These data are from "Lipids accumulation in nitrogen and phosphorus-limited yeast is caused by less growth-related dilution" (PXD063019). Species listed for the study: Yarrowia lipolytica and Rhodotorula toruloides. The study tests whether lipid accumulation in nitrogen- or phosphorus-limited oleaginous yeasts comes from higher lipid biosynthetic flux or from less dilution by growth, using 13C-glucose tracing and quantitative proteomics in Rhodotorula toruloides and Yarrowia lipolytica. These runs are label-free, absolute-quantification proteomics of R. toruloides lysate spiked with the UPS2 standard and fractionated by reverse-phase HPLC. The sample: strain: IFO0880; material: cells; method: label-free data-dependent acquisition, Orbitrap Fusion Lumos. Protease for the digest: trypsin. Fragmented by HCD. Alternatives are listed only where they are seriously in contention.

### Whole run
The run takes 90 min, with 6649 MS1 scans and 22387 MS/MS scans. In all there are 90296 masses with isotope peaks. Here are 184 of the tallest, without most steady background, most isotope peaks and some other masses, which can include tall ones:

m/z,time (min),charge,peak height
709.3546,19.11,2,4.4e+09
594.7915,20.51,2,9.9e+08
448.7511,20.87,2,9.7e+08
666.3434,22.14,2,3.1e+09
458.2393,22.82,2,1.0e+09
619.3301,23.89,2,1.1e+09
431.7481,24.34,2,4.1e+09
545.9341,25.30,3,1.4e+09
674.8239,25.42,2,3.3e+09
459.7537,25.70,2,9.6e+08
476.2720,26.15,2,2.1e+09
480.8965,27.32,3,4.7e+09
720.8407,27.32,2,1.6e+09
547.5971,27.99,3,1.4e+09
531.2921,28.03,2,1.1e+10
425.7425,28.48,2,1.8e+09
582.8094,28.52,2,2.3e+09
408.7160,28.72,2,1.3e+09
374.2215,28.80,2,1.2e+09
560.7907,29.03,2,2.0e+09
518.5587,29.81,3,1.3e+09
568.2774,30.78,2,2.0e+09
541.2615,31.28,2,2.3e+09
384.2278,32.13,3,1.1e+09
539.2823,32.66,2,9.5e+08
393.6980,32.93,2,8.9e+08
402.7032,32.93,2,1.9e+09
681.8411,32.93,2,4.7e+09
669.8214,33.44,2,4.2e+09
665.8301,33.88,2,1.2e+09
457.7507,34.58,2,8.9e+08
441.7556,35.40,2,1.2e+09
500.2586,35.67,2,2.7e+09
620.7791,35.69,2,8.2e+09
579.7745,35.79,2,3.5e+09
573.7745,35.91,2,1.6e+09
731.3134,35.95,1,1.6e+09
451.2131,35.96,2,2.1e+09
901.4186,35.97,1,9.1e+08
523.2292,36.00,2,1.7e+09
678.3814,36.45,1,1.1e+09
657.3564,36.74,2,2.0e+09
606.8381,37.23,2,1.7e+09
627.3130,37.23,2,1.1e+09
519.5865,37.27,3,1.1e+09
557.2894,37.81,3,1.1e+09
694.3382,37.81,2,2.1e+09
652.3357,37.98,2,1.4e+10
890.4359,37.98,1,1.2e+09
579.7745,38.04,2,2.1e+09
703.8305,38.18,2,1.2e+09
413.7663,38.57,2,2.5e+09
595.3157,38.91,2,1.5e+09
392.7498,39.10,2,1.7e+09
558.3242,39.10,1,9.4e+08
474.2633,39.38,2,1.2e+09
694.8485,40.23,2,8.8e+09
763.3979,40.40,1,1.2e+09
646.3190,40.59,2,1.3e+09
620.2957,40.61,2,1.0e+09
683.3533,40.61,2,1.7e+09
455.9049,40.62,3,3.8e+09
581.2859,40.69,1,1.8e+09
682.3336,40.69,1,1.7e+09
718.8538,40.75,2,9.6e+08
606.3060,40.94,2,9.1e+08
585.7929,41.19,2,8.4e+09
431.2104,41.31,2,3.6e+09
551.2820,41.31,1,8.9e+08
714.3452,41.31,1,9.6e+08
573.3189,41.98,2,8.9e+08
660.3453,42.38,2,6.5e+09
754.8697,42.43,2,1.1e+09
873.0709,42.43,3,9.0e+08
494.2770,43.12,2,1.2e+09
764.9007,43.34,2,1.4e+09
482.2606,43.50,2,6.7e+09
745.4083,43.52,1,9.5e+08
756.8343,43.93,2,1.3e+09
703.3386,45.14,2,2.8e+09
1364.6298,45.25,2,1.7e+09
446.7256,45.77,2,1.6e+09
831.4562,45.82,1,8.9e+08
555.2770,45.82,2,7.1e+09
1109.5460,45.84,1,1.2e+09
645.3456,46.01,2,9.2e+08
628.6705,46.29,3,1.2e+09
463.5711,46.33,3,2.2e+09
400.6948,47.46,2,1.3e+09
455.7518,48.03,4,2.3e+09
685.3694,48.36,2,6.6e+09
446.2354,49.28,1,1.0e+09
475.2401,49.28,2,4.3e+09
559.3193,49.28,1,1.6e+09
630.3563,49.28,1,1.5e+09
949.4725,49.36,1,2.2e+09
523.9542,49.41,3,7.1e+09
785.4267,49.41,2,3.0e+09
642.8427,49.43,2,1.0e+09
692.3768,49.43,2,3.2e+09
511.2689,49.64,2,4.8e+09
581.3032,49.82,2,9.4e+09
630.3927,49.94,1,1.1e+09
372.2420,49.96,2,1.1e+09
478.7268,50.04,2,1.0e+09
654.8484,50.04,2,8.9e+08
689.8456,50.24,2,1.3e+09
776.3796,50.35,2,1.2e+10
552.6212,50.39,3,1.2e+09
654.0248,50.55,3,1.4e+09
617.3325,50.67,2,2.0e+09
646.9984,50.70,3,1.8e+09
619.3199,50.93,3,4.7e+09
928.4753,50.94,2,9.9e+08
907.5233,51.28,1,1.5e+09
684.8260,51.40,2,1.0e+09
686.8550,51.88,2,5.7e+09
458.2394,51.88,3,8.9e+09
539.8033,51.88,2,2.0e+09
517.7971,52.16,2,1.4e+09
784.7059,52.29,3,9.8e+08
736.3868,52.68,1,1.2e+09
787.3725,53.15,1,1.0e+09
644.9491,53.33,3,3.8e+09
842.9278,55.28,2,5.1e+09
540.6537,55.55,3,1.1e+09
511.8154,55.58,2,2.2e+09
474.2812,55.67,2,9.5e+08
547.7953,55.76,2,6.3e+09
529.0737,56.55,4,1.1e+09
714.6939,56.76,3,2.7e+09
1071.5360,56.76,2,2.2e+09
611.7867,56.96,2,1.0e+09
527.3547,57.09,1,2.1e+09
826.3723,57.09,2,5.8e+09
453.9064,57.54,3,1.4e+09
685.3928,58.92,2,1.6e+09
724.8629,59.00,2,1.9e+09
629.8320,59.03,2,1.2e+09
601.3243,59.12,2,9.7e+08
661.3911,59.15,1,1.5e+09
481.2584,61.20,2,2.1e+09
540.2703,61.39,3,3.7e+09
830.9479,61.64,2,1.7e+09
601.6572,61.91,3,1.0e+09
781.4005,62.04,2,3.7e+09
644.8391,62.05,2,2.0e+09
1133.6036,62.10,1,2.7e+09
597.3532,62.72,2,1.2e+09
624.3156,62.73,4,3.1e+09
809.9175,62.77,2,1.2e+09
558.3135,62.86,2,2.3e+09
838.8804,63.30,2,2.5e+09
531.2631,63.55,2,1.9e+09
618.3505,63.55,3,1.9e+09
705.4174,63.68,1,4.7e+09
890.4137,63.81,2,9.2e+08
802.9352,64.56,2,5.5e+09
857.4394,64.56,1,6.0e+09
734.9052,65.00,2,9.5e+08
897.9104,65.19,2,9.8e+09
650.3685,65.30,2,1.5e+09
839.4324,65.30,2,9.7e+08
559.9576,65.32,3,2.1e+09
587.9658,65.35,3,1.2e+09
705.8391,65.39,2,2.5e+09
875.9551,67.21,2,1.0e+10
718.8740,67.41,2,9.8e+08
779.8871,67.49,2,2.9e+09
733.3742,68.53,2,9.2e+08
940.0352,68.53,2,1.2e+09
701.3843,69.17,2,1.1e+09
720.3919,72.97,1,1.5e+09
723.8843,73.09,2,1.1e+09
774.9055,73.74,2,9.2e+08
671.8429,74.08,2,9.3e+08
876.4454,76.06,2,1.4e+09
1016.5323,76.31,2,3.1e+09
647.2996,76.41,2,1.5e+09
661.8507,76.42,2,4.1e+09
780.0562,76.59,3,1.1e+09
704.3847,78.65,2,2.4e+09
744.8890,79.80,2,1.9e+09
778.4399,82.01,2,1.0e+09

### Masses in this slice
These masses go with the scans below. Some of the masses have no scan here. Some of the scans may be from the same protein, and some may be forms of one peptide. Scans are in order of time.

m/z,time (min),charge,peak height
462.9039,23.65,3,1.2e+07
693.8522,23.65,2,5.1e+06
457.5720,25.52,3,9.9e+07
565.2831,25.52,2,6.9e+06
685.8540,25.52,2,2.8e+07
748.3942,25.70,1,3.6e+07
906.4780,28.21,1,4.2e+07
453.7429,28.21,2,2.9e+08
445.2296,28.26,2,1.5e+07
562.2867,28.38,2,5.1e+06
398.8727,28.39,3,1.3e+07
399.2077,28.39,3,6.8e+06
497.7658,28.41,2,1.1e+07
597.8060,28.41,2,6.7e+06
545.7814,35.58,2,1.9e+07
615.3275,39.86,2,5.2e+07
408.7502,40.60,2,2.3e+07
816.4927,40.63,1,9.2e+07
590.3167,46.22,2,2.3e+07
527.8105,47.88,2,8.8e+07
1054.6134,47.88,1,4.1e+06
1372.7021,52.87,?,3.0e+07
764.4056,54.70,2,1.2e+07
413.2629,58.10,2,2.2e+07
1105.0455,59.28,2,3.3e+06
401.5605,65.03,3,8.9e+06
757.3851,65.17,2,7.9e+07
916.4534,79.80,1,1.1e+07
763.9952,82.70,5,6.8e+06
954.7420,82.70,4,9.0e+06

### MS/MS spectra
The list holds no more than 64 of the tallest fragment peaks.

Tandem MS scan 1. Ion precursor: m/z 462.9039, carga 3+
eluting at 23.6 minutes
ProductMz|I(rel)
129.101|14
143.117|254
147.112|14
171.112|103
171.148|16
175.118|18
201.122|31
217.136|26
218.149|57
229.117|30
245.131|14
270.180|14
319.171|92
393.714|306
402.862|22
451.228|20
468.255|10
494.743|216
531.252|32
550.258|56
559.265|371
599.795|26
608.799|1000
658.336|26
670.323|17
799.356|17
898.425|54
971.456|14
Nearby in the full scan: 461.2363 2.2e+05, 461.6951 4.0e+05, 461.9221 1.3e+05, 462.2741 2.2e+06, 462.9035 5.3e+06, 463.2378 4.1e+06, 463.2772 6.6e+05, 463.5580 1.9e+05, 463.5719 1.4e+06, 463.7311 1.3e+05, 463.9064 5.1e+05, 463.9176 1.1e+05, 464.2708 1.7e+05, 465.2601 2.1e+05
Best candidate: AVVESDVRPDGSR
Reliability: high, 99%
Protein: BY PROTMAP: gi|472585019|gb|EMS22585.1| ATP-dependent helicase STH1/SNF2 [Rhodosporidium toruloides NP11] gi|647403338|emb|CDR49466.1| RHTO0S27e00276g1_1 [Rhodosporidium toruloides] (FGENESH: predicted gene_6.23, A0A0K3CFD9)
Peak assignments: 143.117 [a2], 171.112 [b2], 175.118 [y1], 201.122 [int VE-CO], 229.117 [int VE], 270.180 [b3], 319.171 [y3], 393.714 [y7(2+)], 451.228 [y8(2+)], 468.255 [b9-H2O(2+)], 494.743 [y9(2+)], 531.252 [y5], 550.258 [y10-H2O(2+)], 559.265 [y10(2+)], 599.795 [y11-H2O(2+)], 608.799 [y11(2+)], 658.336 [y12(2+)], 670.323 [y6-NH3], 971.456 [y9-NH3]

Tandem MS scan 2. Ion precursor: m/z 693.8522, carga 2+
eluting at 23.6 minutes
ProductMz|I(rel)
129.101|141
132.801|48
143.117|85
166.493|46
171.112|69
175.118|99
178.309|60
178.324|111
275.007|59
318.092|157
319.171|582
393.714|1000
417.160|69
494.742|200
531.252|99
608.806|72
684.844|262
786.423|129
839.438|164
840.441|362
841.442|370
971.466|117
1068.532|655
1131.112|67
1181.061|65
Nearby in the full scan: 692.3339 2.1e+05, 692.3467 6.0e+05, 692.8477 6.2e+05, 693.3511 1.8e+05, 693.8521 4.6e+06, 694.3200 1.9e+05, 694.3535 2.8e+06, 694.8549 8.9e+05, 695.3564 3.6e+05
The same neutral mass as scan 1, at another charge and at about the same time. The peaks in common include scan 1's b2, y1, y3, y5, y7(2+), y9(2+) and y11(2+).
Best candidate: AVVESDVRPDGSR
Reliability: high, 98%
Protein: BY PROTMAP: gi|472585019|gb|EMS22585.1| ATP-dependent helicase STH1/SNF2 [Rhodosporidium toruloides NP11] gi|647403338|emb|CDR49466.1| RHTO0S27e00276g1_1 [Rhodosporidium toruloides] (FGENESH: predicted gene_6.23, A0A0K3CFD9)
Peak assignments: 143.117 [a2], 171.112 [b2], 175.118 [y1], 319.171 [y3], 393.714 [y7(2+)], 494.742 [y9(2+)], 531.252 [y5], 608.806 [y11(2+)], 684.844 [p-H2O(2+)], 786.423 [y7], 1068.532 [b10]

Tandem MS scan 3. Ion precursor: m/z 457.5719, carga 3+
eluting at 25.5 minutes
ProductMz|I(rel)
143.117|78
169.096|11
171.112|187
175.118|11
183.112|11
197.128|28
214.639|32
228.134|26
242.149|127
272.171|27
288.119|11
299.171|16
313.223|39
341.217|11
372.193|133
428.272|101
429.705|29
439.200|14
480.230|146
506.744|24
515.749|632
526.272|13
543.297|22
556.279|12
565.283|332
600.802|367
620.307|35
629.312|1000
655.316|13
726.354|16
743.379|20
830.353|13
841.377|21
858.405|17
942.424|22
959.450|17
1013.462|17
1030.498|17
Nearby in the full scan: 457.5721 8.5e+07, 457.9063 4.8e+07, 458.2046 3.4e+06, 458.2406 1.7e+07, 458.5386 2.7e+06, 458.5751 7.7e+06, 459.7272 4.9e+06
Best candidate: LGAVATDAEDRPR
Reliability: high, 99%
Protein: Peptidyl-prolyl cis-trans isomerase (FGENESH: predicted gene_7.382, A0A0K3CLQ2)
Peak assignments: 143.117 [a2], 171.112 [b2], 175.118 [y1], 214.639 [y3(2+)], 228.134 [int GAV], 242.149 [b3], 272.171 [y2], 288.119 [int ATD], 299.171 [int GAVA], 313.223 [a4], 341.217 [b4], 372.193 [y6(2+)], 428.272 [y3], 429.705 [y7(2+)], 480.230 [y8(2+)], 506.744 [y9-H2O(2+)], 515.749 [y9(2+)], 526.272 [y4-NH3], 543.297 [y4], 556.279 [y10-H2O(2+)], 565.283 [y10(2+)], 600.802 [y11(2+)], 620.307 [y12-H2O(2+)], 629.312 [y12(2+)], 655.316 [y5-NH3], 726.354 [y6-NH3], 743.379 [y6], 841.377 [y7-NH3], 858.405 [y7], 942.424 [y8-NH3], 959.450 [y8], 1013.462 [y9-NH3], 1030.498 [y9]

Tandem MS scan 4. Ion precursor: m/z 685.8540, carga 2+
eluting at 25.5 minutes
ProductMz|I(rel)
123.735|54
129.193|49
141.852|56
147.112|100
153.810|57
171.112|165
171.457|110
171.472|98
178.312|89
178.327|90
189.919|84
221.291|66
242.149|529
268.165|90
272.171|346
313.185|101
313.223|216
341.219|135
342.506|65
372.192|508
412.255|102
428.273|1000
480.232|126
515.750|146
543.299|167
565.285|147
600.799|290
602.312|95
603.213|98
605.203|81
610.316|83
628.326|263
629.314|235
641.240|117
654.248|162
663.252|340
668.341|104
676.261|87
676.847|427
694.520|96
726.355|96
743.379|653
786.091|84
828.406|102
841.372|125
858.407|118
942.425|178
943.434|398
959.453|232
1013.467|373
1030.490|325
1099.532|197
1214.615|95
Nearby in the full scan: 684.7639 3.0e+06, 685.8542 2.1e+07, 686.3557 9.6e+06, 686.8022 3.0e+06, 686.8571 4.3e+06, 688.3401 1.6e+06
The same neutral mass as scan 3, at another charge and at about the same time. Recurring here: scan 3's y7, y8, y8(2+), y9, y9(2+), y10(2+), y11(2+) and y12(2+).
Best candidate: LGAVATDAEDRPR
Reliability: high, 99%
Protein: Peptidyl-prolyl cis-trans isomerase (FGENESH: predicted gene_7.382, A0A0K3CLQ2)
Peak assignments: 171.112 [b2], 242.149 [b3], 272.171 [y2], 313.223 [a4], 341.219 [b4], 372.192 [y6(2+)], 412.255 [b5], 428.273 [y3], 480.232 [y8(2+)], 515.750 [y9(2+)], 543.299 [y4], 565.285 [y10(2+)], 600.799 [y11(2+)], 610.316 [b7-H2O], 628.326 [b7], 629.314 [y12(2+)], 676.847 [p-H2O(2+)], 726.355 [y6-NH3], 743.379 [y6], 828.406 [b9], 841.372 [y7-NH3], 858.407 [y7], 942.425 [y8-NH3], 943.434 [b10], 959.453 [y8], 1013.467 [y9-NH3], 1030.490 [y9], 1099.532 [b11]

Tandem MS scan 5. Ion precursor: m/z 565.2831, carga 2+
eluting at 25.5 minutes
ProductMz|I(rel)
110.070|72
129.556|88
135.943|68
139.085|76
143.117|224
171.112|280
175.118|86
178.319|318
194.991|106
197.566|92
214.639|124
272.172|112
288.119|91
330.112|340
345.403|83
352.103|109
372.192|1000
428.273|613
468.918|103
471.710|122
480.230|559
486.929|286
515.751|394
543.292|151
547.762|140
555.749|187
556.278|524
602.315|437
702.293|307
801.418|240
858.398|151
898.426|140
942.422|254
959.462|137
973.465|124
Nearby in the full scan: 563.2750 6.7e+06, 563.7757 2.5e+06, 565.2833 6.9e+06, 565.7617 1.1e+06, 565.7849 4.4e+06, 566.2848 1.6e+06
Compared with scan 4, the neutral mass is about 241.14 Da lighter. The two peak together, so the shorter may have broken off the longer in the ion source. The peaks in common include scan 4's y2, y3, y4, y6(2+), y8, y8(2+) and y9(2+). Moved by the same mass: scan 4's b5 to 171.112 (b2 here), b10 to 702.293 (b7 here), b11 to 858.398 (b8 here).
Best candidate: VATDAEDRPR
Reliability: high, 99%
Protein: Peptidyl-prolyl cis-trans isomerase (FGENESH: predicted gene_7.382, A0A0K3CLQ2)
Peak assignments: 143.117 [a2], 171.112 [b2], 175.118 [y1], 272.172 [y2], 288.119 [int ATD], 372.192 [y6(2+)], 428.273 [y3], 471.710 [y8-NH3(2+)], 480.230 [y8(2+)], 515.751 [y9(2+)], 543.292 [y4], 556.278 [p-H2O(2+)], 702.293 [b7], 858.398 [b8], 942.422 [y8-NH3], 959.462 [y8]

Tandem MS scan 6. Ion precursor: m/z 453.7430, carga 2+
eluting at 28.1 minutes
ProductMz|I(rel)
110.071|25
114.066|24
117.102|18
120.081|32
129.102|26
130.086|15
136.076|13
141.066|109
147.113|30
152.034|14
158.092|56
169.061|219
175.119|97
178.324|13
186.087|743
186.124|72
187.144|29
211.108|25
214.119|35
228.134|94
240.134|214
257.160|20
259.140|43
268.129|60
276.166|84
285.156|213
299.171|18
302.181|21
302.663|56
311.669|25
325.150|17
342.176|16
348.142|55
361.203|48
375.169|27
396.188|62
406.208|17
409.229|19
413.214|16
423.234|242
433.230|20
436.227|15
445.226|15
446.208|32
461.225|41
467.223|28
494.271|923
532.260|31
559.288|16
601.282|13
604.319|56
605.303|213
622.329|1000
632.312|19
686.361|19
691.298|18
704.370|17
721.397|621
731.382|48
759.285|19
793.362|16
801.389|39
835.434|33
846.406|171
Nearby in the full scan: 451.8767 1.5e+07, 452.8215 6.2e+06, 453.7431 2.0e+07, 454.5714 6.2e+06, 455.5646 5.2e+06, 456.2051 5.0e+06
Best candidate: ANVQAFTR
Reliability: high, 99%
Protein: BY PROTMAP: gi|342321546|gb|EGU13479.1| D-amino-acid oxidase [Rhodotorula glutinis ATCC 204091] (FGENESH: predicted gene_8.264, A0A0K3CHW6)
Peak assignments: 120.081 [imm. F], 158.092 [a2], 169.061 [b2-NH3], 175.119 [y1], 186.087 [b2], 186.124 [int NV-CO], 214.119 [int NV], 228.134 [int VQ], 257.160 [a3], 259.140 [y2-NH3], 268.129 [b3-NH3], 276.166 [y2], 285.156 [b3], 299.171 [int VQA], 302.663 [y5-H2O(2+)], 311.669 [y5(2+)], 342.176 [int NVQ], 361.203 [y6(2+)], 396.188 [b4-NH3], 406.208 [y3-NH3], 413.214 [b4], 423.234 [y3], 445.226 [p-NH3(2+)], 467.223 [b5-NH3], 494.271 [y4], 604.319 [y5-H2O], 605.303 [y5-NH3], 622.329 [y5], 704.370 [y6-NH3], 721.397 [y6], 835.434 [y7]

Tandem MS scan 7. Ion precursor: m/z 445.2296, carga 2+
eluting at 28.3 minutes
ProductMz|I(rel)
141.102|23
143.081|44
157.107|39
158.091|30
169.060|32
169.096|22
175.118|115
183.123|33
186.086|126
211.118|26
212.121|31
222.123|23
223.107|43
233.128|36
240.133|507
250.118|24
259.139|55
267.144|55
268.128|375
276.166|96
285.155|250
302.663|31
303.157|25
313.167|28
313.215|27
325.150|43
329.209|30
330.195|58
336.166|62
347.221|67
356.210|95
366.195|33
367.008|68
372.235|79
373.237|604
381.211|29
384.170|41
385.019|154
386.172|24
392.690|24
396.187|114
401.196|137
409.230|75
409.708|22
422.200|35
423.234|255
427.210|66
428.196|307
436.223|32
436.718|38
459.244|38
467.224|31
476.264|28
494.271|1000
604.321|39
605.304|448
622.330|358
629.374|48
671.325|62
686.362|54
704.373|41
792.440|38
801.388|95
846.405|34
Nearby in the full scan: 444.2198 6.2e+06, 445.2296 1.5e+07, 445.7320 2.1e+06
Best candidate: not identified

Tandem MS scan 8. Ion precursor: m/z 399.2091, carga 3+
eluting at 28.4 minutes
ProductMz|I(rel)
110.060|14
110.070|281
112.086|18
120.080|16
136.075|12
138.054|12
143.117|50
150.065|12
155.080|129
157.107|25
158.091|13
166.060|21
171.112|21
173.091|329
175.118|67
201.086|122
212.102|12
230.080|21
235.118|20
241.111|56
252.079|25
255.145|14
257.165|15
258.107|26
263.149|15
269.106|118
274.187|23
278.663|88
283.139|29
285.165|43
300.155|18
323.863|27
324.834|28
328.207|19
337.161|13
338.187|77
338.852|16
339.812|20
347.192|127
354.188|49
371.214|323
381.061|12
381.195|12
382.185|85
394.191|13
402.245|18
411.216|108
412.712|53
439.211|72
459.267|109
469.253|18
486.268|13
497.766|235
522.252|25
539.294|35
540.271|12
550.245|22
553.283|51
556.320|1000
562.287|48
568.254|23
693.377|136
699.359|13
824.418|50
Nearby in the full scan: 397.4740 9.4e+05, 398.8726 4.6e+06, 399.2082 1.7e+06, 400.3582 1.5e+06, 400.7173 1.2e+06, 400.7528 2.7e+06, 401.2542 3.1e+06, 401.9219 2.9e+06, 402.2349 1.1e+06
Best candidate: AEGLMHPGGAVR picked at isotope +1
Reliability: high, 99%
Protein: BY PROTMAP: gi|647394793|emb|CDR36027.1| RHTO0S01e12574g1_1 [Rhodosporidium toruloides] (FGENESH: predicted gene_2.345, A0A0K3C9X5)
Peak assignments: 110.070 [imm. H], 112.086 [imm. R-NH3], 143.117 [int GL-CO], 155.080 [int PG], 157.107 [y1-H2O], 158.091 [y1-NH3], 171.112 [int GL], 173.091 [a2], 175.118 [y1], 201.086 [b2], 212.102 [int PGG], 235.118 [int HP], 241.111 [int MH-CO], 258.107 [b3], 269.106 [int MH], 274.187 [y2], 278.663 [y6(2+)], 283.139 [int PGGA], 300.155 [int EGL], 347.192 [y7(2+)], 402.245 [y4], 412.712 [y8(2+)], 439.211 [int GLMH], 459.267 [y5], 469.253 [y9(2+)], 497.766 [y10(2+)], 539.294 [y6-NH3], 553.283 [y11-H2O(2+)], 556.320 [y6], 562.287 [y11(2+)], 693.377 [y7], 824.418 [y8]

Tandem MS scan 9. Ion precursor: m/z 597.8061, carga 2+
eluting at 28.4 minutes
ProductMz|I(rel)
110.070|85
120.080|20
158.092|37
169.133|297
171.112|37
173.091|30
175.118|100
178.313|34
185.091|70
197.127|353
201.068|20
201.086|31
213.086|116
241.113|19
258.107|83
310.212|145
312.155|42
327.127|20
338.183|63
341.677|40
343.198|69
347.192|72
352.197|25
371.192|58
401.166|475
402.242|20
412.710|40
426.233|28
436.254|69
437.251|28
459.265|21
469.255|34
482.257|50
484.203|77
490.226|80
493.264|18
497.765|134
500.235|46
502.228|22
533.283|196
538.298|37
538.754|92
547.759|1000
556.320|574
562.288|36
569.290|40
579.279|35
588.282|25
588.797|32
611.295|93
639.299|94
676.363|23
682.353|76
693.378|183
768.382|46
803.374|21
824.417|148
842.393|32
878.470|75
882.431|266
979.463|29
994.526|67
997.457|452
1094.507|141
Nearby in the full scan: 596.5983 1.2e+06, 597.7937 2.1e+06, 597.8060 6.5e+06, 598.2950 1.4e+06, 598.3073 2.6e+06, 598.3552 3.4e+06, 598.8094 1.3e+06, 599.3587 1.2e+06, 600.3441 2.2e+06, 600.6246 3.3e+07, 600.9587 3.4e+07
Best candidate: AEGLMHPGGAVR
Reliability: high, 99%
Protein: BY PROTMAP: gi|647394793|emb|CDR36027.1| RHTO0S01e12574g1_1 [Rhodosporidium toruloides] (FGENESH: predicted gene_2.345, A0A0K3C9X5)
Peak assignments: 110.070 [imm. H], 158.092 [y1-NH3], 173.091 [a2], 175.118 [y1], 201.086 [b2], 258.107 [b3], 343.198 [a4], 347.192 [y7(2+)], 371.192 [b4], 402.242 [y4], 412.710 [y8(2+)], 459.265 [y5], 469.255 [y9(2+)], 497.765 [y10(2+)], 502.228 [b5], 556.320 [y6], 562.288 [y11(2+)], 588.797 [p-H2O(2+)], 611.295 [a6], 639.299 [b6], 693.378 [y7], 824.417 [y8], 994.526 [y10]

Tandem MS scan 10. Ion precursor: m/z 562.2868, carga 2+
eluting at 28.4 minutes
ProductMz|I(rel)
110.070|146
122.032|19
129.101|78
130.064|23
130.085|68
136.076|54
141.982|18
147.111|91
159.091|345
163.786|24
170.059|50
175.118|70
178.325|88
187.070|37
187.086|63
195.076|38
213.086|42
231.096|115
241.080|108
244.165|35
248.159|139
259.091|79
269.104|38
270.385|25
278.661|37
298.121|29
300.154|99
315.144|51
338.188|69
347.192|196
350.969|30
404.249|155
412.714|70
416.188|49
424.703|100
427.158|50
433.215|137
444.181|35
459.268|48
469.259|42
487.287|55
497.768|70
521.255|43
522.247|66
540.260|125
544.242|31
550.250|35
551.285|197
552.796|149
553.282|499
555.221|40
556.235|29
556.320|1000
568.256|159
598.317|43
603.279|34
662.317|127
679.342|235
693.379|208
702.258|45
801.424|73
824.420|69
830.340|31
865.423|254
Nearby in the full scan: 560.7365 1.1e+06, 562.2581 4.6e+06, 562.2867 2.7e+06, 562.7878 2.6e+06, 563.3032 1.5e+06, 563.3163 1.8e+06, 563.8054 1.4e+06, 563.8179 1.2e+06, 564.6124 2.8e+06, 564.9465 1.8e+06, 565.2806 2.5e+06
Relative to scan 9, this peptide measures about 71.04 Da lighter. The two peak together, so the shorter may have broken off the longer in the ion source. The peaks in common include scan 9's y5, y6, y7, y7(2+), y8, y8(2+), y9(2+) and y10(2+). Shifted by that mass: that scan's b3 to 187.070 (b2 here), b4 to 300.154 (b3 here), b6 to 568.256 (b5 here).
Best candidate: EGLMHPGGAVR
Reliability: high, 99%
Protein: BY PROTMAP: gi|647394793|emb|CDR36027.1| RHTO0S01e12574g1_1 [Rhodosporidium toruloides] (FGENESH: predicted gene_2.345, A0A0K3C9X5)
Peak assignments: 110.070 [imm. H], 175.118 [y1], 187.070 [b2], 278.661 [y6(2+)], 300.154 [b3], 347.192 [y7(2+)], 412.714 [y8(2+)], 459.268 [y5], 469.259 [y9(2+)], 497.768 [y10(2+)], 540.260 [a5], 550.250 [b5-H2O], 553.282 [p-H2O(2+)], 556.320 [y6], 568.256 [b5], 693.379 [y7], 824.420 [y8]

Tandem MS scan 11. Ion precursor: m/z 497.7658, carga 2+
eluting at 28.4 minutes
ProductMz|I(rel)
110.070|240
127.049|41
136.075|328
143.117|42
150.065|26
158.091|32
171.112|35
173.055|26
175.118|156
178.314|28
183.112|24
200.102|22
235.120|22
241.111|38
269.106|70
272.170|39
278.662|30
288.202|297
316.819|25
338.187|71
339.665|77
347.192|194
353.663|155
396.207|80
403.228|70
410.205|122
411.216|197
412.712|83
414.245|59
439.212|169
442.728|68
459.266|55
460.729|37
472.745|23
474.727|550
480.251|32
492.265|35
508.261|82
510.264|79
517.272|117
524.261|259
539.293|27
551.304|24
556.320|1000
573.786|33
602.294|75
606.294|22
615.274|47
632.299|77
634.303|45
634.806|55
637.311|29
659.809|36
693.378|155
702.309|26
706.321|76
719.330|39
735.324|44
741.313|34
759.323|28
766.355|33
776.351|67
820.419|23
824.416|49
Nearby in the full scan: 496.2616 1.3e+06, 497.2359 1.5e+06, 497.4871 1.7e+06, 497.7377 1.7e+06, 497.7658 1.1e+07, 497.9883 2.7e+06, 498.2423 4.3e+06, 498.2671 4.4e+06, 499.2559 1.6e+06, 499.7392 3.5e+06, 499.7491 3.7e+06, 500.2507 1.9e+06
Against scan 10, the neutral mass is about 129.04 Da lighter. The two peak together, so the shorter may have broken off the longer in the ion source. Recurring here: scan 10's y1, y5, y6, y6(2+), y7, y7(2+), y8 and y8(2+). Moved by the same mass: that scan's b3 to 171.112 (b2 here), b5 to 439.212 (b4 here).
Best candidate: GLMHPGGAVR
Reliability: high, 99%
Protein: BY PROTMAP: gi|647394793|emb|CDR36027.1| RHTO0S01e12574g1_1 [Rhodosporidium toruloides] (FGENESH: predicted gene_2.345, A0A0K3C9X5)
Peak assignments: 110.070 [imm. H], 143.117 [a2], 158.091 [y1-NH3], 171.112 [b2], 175.118 [y1], 278.662 [y6(2+)], 347.192 [y7(2+)], 411.216 [a4], 412.712 [y8(2+)], 439.212 [b4], 459.266 [y5], 539.293 [y6-NH3], 556.320 [y6], 632.299 [b7-H2O], 693.378 [y7], 820.419 [b9], 824.416 [y8]

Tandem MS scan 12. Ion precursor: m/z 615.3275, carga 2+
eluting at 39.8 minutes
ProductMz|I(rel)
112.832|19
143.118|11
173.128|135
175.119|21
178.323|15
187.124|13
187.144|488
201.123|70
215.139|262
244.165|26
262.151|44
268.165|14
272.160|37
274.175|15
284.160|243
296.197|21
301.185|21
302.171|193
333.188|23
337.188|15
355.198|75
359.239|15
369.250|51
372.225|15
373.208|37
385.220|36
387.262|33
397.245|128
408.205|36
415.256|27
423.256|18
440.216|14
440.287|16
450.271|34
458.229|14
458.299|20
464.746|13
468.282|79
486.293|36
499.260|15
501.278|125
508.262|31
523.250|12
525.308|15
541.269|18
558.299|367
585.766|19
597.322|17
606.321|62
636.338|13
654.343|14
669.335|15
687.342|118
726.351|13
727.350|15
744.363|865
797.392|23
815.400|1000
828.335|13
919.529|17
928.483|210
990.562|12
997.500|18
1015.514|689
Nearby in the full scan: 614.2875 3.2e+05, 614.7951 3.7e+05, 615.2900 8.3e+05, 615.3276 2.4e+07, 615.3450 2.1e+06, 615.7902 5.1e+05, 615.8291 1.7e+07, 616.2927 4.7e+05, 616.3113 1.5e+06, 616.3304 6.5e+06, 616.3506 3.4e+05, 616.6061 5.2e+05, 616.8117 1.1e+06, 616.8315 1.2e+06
Best candidate: TLSIAGEGPAASR
Reliability: high, 99%
Protein: BY PROTMAP: gi|647394793|emb|CDR36027.1| RHTO0S01e12574g1_1 [Rhodosporidium toruloides] (FGENESH: predicted gene_2.345, A0A0K3C9X5)
Peak assignments: 173.128 [int LS-CO], 175.119 [y1], 187.144 [a2], 201.123 [int LS], 215.139 [b2], 262.151 [y2], 272.160 [int SIA], 274.175 [a3], 284.160 [b3-H2O], 302.171 [b3], 333.188 [y3], 387.262 [a4], 397.245 [b4-H2O], 408.205 [y9(2+)], 415.256 [b4], 458.299 [a5], 464.746 [y10(2+)], 468.282 [b5-H2O], 486.293 [b5], 499.260 [y11-H2O(2+)], 501.278 [y5], 508.262 [y11(2+)], 525.308 [b6-H2O], 541.269 [y6-NH3], 558.299 [y6], 606.321 [p-H2O(2+)], 654.343 [b7-H2O], 669.335 [y7-H2O], 687.342 [y7], 726.351 [y8-H2O], 744.363 [y8], 797.392 [y9-H2O], 815.400 [y9], 928.483 [y10], 997.500 [y11-H2O], 1015.514 [y11]

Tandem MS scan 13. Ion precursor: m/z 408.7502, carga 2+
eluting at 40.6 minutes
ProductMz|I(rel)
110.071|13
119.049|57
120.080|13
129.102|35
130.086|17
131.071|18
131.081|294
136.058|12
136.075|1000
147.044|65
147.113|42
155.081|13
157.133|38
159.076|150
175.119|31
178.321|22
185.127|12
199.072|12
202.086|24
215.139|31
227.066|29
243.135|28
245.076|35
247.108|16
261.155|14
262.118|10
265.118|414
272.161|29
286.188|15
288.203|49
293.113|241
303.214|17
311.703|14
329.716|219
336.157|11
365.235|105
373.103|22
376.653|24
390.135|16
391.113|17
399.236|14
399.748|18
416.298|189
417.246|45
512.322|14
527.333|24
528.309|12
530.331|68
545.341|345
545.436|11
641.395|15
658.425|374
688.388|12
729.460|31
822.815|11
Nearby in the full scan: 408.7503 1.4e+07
Best candidate: SALEKLR
Reliability: fairly high, 95%
Protein: Uncharacterized protein (FGENESH: predicted gene_1.507, A0A0K3CBX6)
Peak assignments: 131.081 [a2], 157.133 [int AL-CO], 159.076 [b2], 175.119 [y1], 185.127 [int AL], 215.139 [int LE-CO], 243.135 [int LE], 272.161 [b3], 288.203 [y2], 329.716 [y5(2+)], 365.235 [y6(2+)], 399.748 [p-H2O(2+)], 416.298 [y3], 527.333 [y4-H2O], 528.309 [y4-NH3], 545.341 [y4], 641.395 [y5-NH3], 658.425 [y5], 729.460 [y6]

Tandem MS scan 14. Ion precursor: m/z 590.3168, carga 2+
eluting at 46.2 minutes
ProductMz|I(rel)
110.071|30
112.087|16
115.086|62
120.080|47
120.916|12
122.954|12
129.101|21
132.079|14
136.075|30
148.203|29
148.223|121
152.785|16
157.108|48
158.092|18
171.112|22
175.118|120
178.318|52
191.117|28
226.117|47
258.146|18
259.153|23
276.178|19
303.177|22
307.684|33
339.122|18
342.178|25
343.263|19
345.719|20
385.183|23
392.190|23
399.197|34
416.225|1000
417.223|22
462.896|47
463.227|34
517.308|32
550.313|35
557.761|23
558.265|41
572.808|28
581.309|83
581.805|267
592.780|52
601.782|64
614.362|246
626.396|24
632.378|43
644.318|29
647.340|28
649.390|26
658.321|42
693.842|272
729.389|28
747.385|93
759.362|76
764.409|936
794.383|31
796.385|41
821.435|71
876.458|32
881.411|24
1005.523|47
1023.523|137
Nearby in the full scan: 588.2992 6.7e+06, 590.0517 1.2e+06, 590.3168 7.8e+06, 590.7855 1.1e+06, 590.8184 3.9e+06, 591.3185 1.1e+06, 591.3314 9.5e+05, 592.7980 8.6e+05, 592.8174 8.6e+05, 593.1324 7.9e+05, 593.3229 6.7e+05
Best candidate: RFFVVDGPSR
Reliability: high, 99%
Protein: BY PROTMAP: gi|647394793|emb|CDR36027.1| RHTO0S01e12574g1_1 [Rhodosporidium toruloides] (FGENESH: predicted gene_2.345, A0A0K3C9X5)
Peak assignments: 112.087 [imm. R-NH3], 120.080 [imm. F], 157.108 [y1-H2O], 158.092 [y1-NH3], 175.118 [y1], 276.178 [a2], 342.178 [y3-NH3], 399.197 [y4-NH3], 416.225 [y4], 550.313 [b4], 581.309 [p-H2O(2+)], 581.805 [p-NH3(2+)], 649.390 [b5], 729.389 [y7], 747.385 [b6-NH3], 764.409 [b6], 821.435 [b7], 876.458 [y8], 1005.523 [b9], 1023.523 [y9]

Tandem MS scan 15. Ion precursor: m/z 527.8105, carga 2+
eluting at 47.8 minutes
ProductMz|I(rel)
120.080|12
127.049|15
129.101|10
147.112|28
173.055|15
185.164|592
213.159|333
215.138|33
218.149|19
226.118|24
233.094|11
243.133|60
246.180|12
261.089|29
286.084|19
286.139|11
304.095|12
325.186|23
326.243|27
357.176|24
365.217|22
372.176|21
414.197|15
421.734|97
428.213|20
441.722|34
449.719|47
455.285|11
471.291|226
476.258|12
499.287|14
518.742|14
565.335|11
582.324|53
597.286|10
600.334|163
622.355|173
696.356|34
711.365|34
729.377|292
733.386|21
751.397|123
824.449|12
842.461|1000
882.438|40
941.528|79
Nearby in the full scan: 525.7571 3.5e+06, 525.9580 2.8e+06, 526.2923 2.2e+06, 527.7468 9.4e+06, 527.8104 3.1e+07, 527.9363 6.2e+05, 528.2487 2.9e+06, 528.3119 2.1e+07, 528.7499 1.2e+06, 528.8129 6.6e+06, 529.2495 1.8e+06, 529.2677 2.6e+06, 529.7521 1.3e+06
Best candidate: LVLEEPQVK
Reliability: high, 99%
Protein: (2E,6E)-farnesyl diphosphate synthase (FGENESH: predicted gene_9.205, A0A0K3CJ78)
Peak assignments: 129.101 [y1-H2O], 147.112 [y1], 185.164 [a2], 213.159 [b2], 215.138 [int LE-CO], 226.118 [int PQ], 243.133 [int LE], 246.180 [y2], 325.186 [int PQV], 326.243 [b3], 372.176 [int LEE], 421.734 [y7(2+)], 455.285 [b4], 471.291 [y4], 582.324 [y5-H2O], 600.334 [y5], 711.365 [y6-H2O], 729.377 [y6], 824.449 [y7-H2O], 842.461 [y7], 941.528 [y8]
Probably mixed in: GDMEGSLFAK, 2+, precursor 527.75. Ions: 173.055 [b2], 218.149 [y2], 304.095 [b3], 365.217 [y3], 565.335 [y5], 622.355 [y6], 751.397 [y7], 882.438 [y8]

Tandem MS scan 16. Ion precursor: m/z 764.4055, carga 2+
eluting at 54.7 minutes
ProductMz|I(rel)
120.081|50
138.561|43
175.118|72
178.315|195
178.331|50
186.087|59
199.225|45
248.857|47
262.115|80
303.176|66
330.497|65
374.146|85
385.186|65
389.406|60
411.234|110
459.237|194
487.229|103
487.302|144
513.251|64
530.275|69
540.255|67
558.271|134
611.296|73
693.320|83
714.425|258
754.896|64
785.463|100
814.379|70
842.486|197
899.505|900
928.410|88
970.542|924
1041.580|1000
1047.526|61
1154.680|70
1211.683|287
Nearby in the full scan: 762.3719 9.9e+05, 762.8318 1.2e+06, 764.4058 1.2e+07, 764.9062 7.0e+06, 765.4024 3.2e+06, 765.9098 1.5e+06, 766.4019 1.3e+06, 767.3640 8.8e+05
Best candidate: GGAMGLAAGGAGAVALQR
Reliability: high, 99%
Protein: BY PROTMAP: gi|342321546|gb|EGU13479.1| D-amino-acid oxidase [Rhodotorula glutinis ATCC 204091] (FGENESH: predicted gene_8.264, A0A0K3CHW6)
Peak assignments: 175.118 [y1], 186.087 [b3], 303.176 [y2], 374.146 [b5], 459.237 [a6], 487.229 [b6], 487.302 [y4], 530.275 [a7], 540.255 [b7-H2O], 558.271 [b7], 611.296 [b8-H2O], 714.425 [y7], 785.463 [y8], 814.379 [b11], 842.486 [y9], 899.505 [y10], 970.542 [y11], 1041.580 [y12], 1154.680 [y13], 1211.683 [y14]

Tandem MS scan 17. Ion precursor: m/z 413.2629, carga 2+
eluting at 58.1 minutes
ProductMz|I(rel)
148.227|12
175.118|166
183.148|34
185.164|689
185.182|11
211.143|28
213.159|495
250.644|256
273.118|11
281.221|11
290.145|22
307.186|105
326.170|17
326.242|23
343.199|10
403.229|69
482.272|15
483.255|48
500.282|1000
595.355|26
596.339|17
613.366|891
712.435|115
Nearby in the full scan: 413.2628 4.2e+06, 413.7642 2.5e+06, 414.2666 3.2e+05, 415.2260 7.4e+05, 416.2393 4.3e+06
Best candidate: LVLPLDR
Reliability: medium, 75%
Competing matches: IVLPLDR (very low, 20%)
Protein: BY PROTMAP: gi|342321546|gb|EGU13479.1| D-amino-acid oxidase [Rhodotorula glutinis ATCC 204091] (FGENESH: predicted gene_8.264, A0A0K3CHW6)
Peak assignments under the best match: 175.118 [y1], 183.148 [int LP-CO], 185.164 [a2], 211.143 [int LP], 213.159 [b2], 250.644 [y4(2+)], 273.118 [y2-NH3], 290.145 [y2], 307.186 [y5(2+)], 326.170 [int PLD], 326.242 [b3], 403.229 [y3], 482.272 [y4-H2O], 483.255 [y4-NH3], 500.282 [y4], 595.355 [y5-H2O], 596.339 [y5-NH3], 613.366 [y5], 712.435 [y6]

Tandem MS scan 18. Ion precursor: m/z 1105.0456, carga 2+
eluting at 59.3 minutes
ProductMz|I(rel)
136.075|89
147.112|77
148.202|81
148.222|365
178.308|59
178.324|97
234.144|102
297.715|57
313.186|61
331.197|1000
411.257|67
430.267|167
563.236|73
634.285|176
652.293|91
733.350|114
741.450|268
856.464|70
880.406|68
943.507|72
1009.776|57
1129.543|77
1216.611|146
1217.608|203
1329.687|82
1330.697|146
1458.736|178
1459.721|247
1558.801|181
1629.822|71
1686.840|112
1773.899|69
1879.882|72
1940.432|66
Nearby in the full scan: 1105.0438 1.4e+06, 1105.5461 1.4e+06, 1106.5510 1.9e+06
Best candidate: ATYTSGAVEIDSASDPTLVPSK
Reliability: high, 99%
Protein: Uncharacterized protein (FGENESH: predicted gene_1.507, A0A0K3CBX6)
Peak assignments: 136.075 [imm. Y], 147.112 [y1], 234.144 [y2], 313.186 [y3-H2O], 331.197 [y3], 411.257 [int PTLV], 430.267 [y4], 563.236 [b6-H2O], 634.285 [b7-H2O], 652.293 [b7], 733.350 [b8-H2O], 741.450 [y7], 856.464 [y8], 880.406 [b9], 943.507 [y9], 1216.611 [y12], 1217.608 [y12+i], 1329.687 [y13], 1458.736 [y14]

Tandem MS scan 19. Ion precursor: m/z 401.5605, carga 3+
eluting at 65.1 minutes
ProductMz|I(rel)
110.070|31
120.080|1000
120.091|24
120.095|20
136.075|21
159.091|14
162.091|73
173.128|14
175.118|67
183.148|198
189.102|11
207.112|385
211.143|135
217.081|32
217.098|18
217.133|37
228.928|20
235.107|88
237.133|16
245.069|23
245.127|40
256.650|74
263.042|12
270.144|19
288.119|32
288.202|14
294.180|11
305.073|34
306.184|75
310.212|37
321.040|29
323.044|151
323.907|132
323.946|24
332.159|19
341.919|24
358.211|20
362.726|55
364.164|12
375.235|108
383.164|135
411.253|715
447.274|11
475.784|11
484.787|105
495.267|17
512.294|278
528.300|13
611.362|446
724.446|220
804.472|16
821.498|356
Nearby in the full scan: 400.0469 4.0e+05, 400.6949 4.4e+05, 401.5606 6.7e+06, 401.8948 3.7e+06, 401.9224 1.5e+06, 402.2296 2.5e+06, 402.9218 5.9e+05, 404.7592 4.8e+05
Best candidate: FSFPIVHSIR
Reliability: high, 99%
Protein: (2E,6E)-farnesyl diphosphate synthase (FGENESH: predicted gene_9.205, A0A0K3CJ78)
Peak assignments: 110.070 [imm. H], 120.080 [imm. F], 175.118 [y1], 183.148 [int PI-CO], 207.112 [a2], 211.143 [int PI], 217.098 [b2-H2O], 217.133 [int FP-CO], 235.107 [b2], 237.133 [int VH], 245.127 [int FP], 256.650 [y4(2+)], 288.202 [y2], 306.184 [y5(2+)], 310.212 [int PIV], 332.159 [int SFP], 358.211 [y3-NH3], 362.726 [y6(2+)], 364.164 [b3-H2O], 375.235 [y3], 411.253 [y7(2+)], 447.274 [int PIVH], 475.784 [y8-H2O(2+)], 484.787 [y8(2+)], 495.267 [y4-NH3], 512.294 [y4], 528.300 [y9(2+)], 611.362 [y5], 724.446 [y6], 804.472 [y7-NH3], 821.498 [y7]

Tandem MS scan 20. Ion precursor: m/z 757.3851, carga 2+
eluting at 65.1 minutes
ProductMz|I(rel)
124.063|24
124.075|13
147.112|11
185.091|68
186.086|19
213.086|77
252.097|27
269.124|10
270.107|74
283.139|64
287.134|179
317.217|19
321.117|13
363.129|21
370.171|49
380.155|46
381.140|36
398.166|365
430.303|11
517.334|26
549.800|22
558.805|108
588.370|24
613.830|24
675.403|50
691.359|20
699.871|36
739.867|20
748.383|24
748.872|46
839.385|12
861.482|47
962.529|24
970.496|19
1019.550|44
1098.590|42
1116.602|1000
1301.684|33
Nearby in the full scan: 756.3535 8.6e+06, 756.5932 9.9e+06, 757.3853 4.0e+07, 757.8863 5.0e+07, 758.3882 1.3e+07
Best candidate: DPGQPGTWSASLGLK
Reliability: high, 99%
Protein: BY PROTMAP: gi|647394793|emb|CDR36027.1| RHTO0S01e12574g1_1 [Rhodosporidium toruloides] (FGENESH: predicted gene_2.345, A0A0K3C9X5)
Peak assignments: 147.112 [y1], 185.091 [a2], 186.086 [int GQ], 213.086 [b2], 252.097 [b3-H2O], 270.107 [b3], 283.139 [int PGQ], 317.217 [y3], 370.171 [a4], 380.155 [b4-H2O], 381.140 [b4-NH3], 398.166 [b4], 430.303 [y4], 517.334 [y5], 549.800 [y11-H2O(2+)], 558.805 [y11(2+)], 588.370 [y6], 613.830 [y12-H2O(2+)], 675.403 [y7], 691.359 [y14-NH3(2+)], 699.871 [y14(2+)], 748.383 [p-H2O(2+)], 748.872 [p-NH3(2+)], 861.482 [y8], 962.529 [y9], 1019.550 [y10], 1098.590 [y11-H2O], 1116.602 [y11], 1301.684 [y13]

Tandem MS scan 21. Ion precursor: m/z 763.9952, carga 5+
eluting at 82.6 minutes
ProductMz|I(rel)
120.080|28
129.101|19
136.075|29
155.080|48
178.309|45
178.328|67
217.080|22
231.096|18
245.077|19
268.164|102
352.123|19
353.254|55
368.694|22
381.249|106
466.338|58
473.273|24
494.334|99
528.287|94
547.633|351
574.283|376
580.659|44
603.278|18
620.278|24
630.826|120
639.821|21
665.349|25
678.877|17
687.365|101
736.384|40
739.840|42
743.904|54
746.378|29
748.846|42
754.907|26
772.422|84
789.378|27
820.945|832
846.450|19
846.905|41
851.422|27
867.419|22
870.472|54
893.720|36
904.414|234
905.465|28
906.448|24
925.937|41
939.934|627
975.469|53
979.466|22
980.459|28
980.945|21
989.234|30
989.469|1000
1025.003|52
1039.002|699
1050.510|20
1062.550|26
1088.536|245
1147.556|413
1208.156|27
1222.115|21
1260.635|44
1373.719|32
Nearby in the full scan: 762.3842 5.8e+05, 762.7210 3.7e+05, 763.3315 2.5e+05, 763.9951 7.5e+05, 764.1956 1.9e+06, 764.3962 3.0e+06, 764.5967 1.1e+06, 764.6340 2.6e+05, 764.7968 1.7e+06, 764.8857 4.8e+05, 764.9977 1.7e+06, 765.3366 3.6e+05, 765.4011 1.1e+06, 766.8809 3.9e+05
Best candidate: DESAIQHEAMRPIVDDAVVVPGILLPAQDAHPQQR
Reliability: high, 99%
Protein: BY PROTMAP: gi|342320357|gb|EGU12298.1| Proteophosphoglycan 5 [Rhodotorula glutinis ATCC 204091] (FGENESH: predicted gene_18.66, A0A0K3CPJ8)
Peak assignments: 155.080 [int PG], 217.080 [a2], 245.077 [b2], 268.164 [int PGI], 368.694 [y6(2+)], 381.249 [int PGIL], 494.334 [int PGILL], 528.287 [y4], 547.633 [y15(3+)], 574.283 [y10(2+)], 580.659 [y16(3+)], 603.278 [b16(3+)], 620.278 [int PAQDAH], 630.826 [y11(2+)], 665.349 [y5], 687.365 [y12(2+)], 736.384 [y6], 743.904 [y13(2+)], 772.422 [y14(2+)], 820.945 [y15(2+)], 846.905 [b15(2+)], 870.472 [y16(2+)], 904.414 [b16(2+)], 939.934 [b17(2+)], 979.466 [y8], 980.459 [b18-H2O(2+)], 980.945 [b18-NH3(2+)], 989.469 [b18(2+)], 1039.002 [b19(2+)], 1050.510 [y9], 1088.536 [b20(2+)], 1147.556 [y10], 1222.115 [b23(2+)], 1260.635 [y11], 1373.719 [y12]

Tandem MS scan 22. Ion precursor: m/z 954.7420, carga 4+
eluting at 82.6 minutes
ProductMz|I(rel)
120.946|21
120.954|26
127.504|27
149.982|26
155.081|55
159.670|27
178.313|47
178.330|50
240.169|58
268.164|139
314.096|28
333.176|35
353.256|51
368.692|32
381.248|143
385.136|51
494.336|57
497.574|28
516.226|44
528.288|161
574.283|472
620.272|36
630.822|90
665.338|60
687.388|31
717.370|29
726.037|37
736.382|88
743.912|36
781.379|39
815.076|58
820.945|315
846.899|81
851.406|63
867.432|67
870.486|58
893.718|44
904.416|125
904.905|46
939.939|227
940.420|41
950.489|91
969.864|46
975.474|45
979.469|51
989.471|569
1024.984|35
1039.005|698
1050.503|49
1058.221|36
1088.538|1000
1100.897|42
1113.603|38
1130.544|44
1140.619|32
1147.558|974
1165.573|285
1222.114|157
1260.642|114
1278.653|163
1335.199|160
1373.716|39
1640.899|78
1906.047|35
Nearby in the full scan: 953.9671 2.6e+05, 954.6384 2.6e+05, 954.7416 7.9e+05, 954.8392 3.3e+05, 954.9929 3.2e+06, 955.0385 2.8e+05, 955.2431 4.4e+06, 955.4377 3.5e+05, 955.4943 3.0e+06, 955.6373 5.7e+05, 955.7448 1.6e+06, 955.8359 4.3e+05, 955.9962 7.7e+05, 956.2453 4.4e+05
Same neutral mass as scan 21, in a different charge state and at about the same time. Recurring here: that scan's y10, y10(2+), y11, y11(2+), y12, y13(2+), y15(2+) and y16(2+).
Best candidate: DESAIQHEAMRPIVDDAVVVPGILLPAQDAHPQQR
Reliability: high, 99%
Protein: BY PROTMAP: gi|342320357|gb|EGU12298.1| Proteophosphoglycan 5 [Rhodotorula glutinis ATCC 204091] (FGENESH: predicted gene_18.66, A0A0K3CPJ8)
Peak assignments: 155.081 [int PG], 268.164 [int PGI], 314.096 [b3-H2O], 333.176 [y5(2+)], 368.692 [y6(2+)], 381.248 [int PGIL], 385.136 [b4-H2O], 494.336 [int PGILL], 516.226 [b5], 528.288 [y4], 574.283 [y10(2+)], 630.822 [y11(2+)], 665.338 [y5], 726.037 [b20(3+)], 736.382 [y6], 743.912 [y13(2+)], 815.076 [b23(3+)], 820.945 [y15(2+)], 846.899 [b15(2+)], 851.406 [y7], 870.486 [y16(2+)], 893.718 [y33(4+)], 904.416 [b16(2+)], 939.939 [b17(2+)], 950.489 [p-NH3(4+)], 979.469 [y8], 989.471 [b18(2+)], 1039.005 [b19(2+)], 1050.503 [y9], 1058.221 [y29(3+)], 1088.538 [b20(2+)], 1100.897 [y30(3+)], 1130.544 [y10-NH3], 1147.558 [y10], 1165.573 [b22(2+)], 1222.114 [b23(2+)], 1260.642 [y11], 1278.653 [b24(2+)], 1335.199 [b25(2+)], 1373.716 [y12], 1640.899 [y15]

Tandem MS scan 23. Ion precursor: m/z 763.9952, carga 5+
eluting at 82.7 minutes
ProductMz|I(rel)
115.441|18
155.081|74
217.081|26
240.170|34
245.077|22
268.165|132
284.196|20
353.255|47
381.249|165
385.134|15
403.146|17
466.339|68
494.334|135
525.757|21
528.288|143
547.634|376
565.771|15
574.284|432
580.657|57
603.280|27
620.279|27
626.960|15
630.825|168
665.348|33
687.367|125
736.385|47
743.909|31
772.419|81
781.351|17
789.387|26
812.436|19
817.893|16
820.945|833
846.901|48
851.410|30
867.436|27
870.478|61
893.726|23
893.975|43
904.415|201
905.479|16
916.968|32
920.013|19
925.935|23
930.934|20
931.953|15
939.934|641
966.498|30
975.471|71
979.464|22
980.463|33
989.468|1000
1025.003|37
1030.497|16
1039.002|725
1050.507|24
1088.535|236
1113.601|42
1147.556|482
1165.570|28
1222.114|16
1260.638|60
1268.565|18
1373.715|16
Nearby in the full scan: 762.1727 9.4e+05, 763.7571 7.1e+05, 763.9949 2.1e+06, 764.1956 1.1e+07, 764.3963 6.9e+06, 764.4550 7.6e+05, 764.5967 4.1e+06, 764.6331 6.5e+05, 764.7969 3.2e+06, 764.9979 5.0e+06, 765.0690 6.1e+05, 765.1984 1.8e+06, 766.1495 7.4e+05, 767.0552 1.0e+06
The same precursor as scan 21 and at about the same time. Recurring here: scan 21's y12, y12(2+), y13(2+), y14(2+), y15(2+), y15(3+), y16(2+) and y16(3+).
Best candidate: DESAIQHEAMRPIVDDAVVVPGILLPAQDAHPQQR
Reliability: high, 99%
Protein: BY PROTMAP: gi|342320357|gb|EGU12298.1| Proteophosphoglycan 5 [Rhodotorula glutinis ATCC 204091] (FGENESH: predicted gene_18.66, A0A0K3CPJ8)
Peak assignments: 155.081 [int PG], 217.081 [a2], 245.077 [b2], 268.165 [int PGI], 284.196 [int GIL], 381.249 [int PGIL], 385.134 [b4-H2O], 403.146 [b4], 494.334 [int PGILL], 525.757 [y9(2+)], 528.288 [y4], 547.634 [y15(3+)], 565.771 [y10-NH3(2+)], 574.284 [y10(2+)], 580.657 [y16(3+)], 603.280 [b16(3+)], 620.279 [int PAQDAH], 626.960 [b17(3+)], 630.825 [y11(2+)], 665.348 [y5], 687.367 [y12(2+)], 736.385 [y6], 743.909 [y13(2+)], 772.419 [y14(2+)], 781.351 [b7], 789.387 [b14(2+)], 812.436 [y15-NH3(2+)], 820.945 [y15(2+)], 846.901 [b15(2+)], 851.410 [y7], 870.478 [y16(2+)], 904.415 [b16(2+)], 920.013 [y17(2+)], 930.934 [b17-H2O(2+)], 939.934 [b17(2+)], 979.464 [y8], 980.463 [b18-H2O(2+)], 989.468 [b18(2+)], 1030.497 [b19-NH3(2+)], 1039.002 [b19(2+)], 1050.507 [y9], 1088.535 [b20(2+)], 1147.556 [y10], 1165.570 [b22(2+)], 1222.114 [b23(2+)], 1260.638 [y11], 1268.565 [b11], 1373.715 [y12]

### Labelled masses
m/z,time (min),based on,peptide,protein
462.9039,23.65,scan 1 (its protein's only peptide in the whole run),AVVESDVRPDGSR,BY PROTMAP: gi|472585019|gb|EMS22585.1| ATP-dependent helicase STH1/SNF2 [Rhodosporidium toruloides NP11] gi|647403338|emb|CDR49466.1| RHTO0S27e00276g1_1 [Rhodosporidium toruloides] (A0A0K3CFD9) (rests on one peptide)
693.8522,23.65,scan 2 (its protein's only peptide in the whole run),AVVESDVRPDGSR,BY PROTMAP: gi|472585019|gb|EMS22585.1| ATP-dependent helicase STH1/SNF2 [Rhodosporidium toruloides NP11] gi|647403338|emb|CDR49466.1| RHTO0S27e00276g1_1 [Rhodosporidium toruloides] (A0A0K3CFD9) (rests on one peptide)
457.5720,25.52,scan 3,LGAVATDAEDRPR,Peptidyl-prolyl cis-trans isomerase (A0A0K3CLQ2)
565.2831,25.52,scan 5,VATDAEDRPR,Peptidyl-prolyl cis-trans isomerase (A0A0K3CLQ2)
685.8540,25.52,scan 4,LGAVATDAEDRPR,Peptidyl-prolyl cis-trans isomerase (A0A0K3CLQ2)
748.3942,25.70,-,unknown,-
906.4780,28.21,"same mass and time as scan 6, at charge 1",ANVQAFTR,BY PROTMAP: gi|342321546|gb|EGU13479.1| D-amino-acid oxidase [Rhodotorula glutinis ATCC 204091] (A0A0K3CHW6)
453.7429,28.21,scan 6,ANVQAFTR,BY PROTMAP: gi|342321546|gb|EGU13479.1| D-amino-acid oxidase [Rhodotorula glutinis ATCC 204091] (A0A0K3CHW6)
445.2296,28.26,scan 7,unknown,-
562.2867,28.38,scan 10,EGLMHPGGAVR,BY PROTMAP: gi|647394793|emb|CDR36027.1| RHTO0S01e12574g1_1 [Rhodosporidium toruloides] (A0A0K3C9X5)
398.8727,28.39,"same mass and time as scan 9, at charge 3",AEGLMHPGGAVR,BY PROTMAP: gi|647394793|emb|CDR36027.1| RHTO0S01e12574g1_1 [Rhodosporidium toruloides] (A0A0K3C9X5)
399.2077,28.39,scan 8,AEGLMHPGGAVR picked at isotope +1,BY PROTMAP: gi|647394793|emb|CDR36027.1| RHTO0S01e12574g1_1 [Rhodosporidium toruloides] (A0A0K3C9X5)
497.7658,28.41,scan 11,GLMHPGGAVR,BY PROTMAP: gi|647394793|emb|CDR36027.1| RHTO0S01e12574g1_1 [Rhodosporidium toruloides] (A0A0K3C9X5)
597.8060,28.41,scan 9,AEGLMHPGGAVR,BY PROTMAP: gi|647394793|emb|CDR36027.1| RHTO0S01e12574g1_1 [Rhodosporidium toruloides] (A0A0K3C9X5)
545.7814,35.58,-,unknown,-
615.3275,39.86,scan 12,TLSIAGEGPAASR,BY PROTMAP: gi|647394793|emb|CDR36027.1| RHTO0S01e12574g1_1 [Rhodosporidium toruloides] (A0A0K3C9X5)
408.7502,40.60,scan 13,SALEKLR,Uncharacterized protein (A0A0K3CBX6)
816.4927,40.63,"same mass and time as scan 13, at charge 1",SALEKLR,Uncharacterized protein (A0A0K3CBX6)
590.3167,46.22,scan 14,RFFVVDGPSR,BY PROTMAP: gi|647394793|emb|CDR36027.1| RHTO0S01e12574g1_1 [Rhodosporidium toruloides] (A0A0K3C9X5)
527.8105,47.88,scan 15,LVLEEPQVK,"(2E,6E)-farnesyl diphosphate synthase (A0A0K3CJ78)"
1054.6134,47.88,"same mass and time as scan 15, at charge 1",LVLEEPQVK,"(2E,6E)-farnesyl diphosphate synthase (A0A0K3CJ78)"
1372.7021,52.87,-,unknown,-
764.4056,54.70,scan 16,GGAMGLAAGGAGAVALQR,BY PROTMAP: gi|342321546|gb|EGU13479.1| D-amino-acid oxidase [Rhodotorula glutinis ATCC 204091] (A0A0K3CHW6)
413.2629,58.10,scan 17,LVLPLDR (I or L uncertain),BY PROTMAP: gi|342321546|gb|EGU13479.1| D-amino-acid oxidase [Rhodotorula glutinis ATCC 204091] (A0A0K3CHW6)
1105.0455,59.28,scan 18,ATYTSGAVEIDSASDPTLVPSK,Uncharacterized protein (A0A0K3CBX6)
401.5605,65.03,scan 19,FSFPIVHSIR,"(2E,6E)-farnesyl diphosphate synthase (A0A0K3CJ78)"
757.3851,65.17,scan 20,DPGQPGTWSASLGLK,BY PROTMAP: gi|647394793|emb|CDR36027.1| RHTO0S01e12574g1_1 [Rhodosporidium toruloides] (A0A0K3C9X5)
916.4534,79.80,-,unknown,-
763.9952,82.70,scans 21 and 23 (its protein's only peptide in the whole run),DESAIQHEAMRPIVDDAVVVPGILLPAQDAHPQQR,BY PROTMAP: gi|342320357|gb|EGU12298.1| Proteophosphoglycan 5 [Rhodotorula glutinis ATCC 204091] (A0A0K3CPJ8) (rests on one peptide)
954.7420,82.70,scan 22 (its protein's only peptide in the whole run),DESAIQHEAMRPIVDDAVVVPGILLPAQDAHPQQR,BY PROTMAP: gi|342320357|gb|EGU12298.1| Proteophosphoglycan 5 [Rhodotorula glutinis ATCC 204091] (A0A0K3CPJ8) (rests on one peptide)

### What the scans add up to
- Scans 3, 4 and 5: 2 peptides of Peptidyl-prolyl cis-trans isomerase (FGENESH: predicted gene_7.382, A0A0K3CLQ2). These scans cover residues 133-145 of its 158 residues.
- Scans 6, 16 and 17: 3 peptides of BY PROTMAP: gi|342321546|gb|EGU13479.1| D-amino-acid oxidase [Rhodotorula glutinis ATCC 204091] (FGENESH: predicted gene_8.264, A0A0K3CHW6). These scans cover residues 335-341 and 549-574 of its 748 residues.
- Scans 8, 9, 10, 11, 12, 14 and 20: 6 peptides of BY PROTMAP: gi|647394793|emb|CDR36027.1| RHTO0S01e12574g1_1 [Rhodosporidium toruloides] (FGENESH: predicted gene_2.345, A0A0K3C9X5). These scans cover residues 455-464, 771-783, 1136-1150 and 1264-1275 of its 1321 residues.
- Scans 13 and 18: 2 peptides of Uncharacterized protein (FGENESH: predicted gene_1.507, A0A0K3CBX6). These scans cover residues 126-132 and 307-328 of its 688 residues.
- Scans 15 and 19: 2 peptides of (2E,6E)-farnesyl diphosphate synthase (FGENESH: predicted gene_9.205, A0A0K3CJ78). These scans cover residues 232-241 and 311-319 of its 359 residues.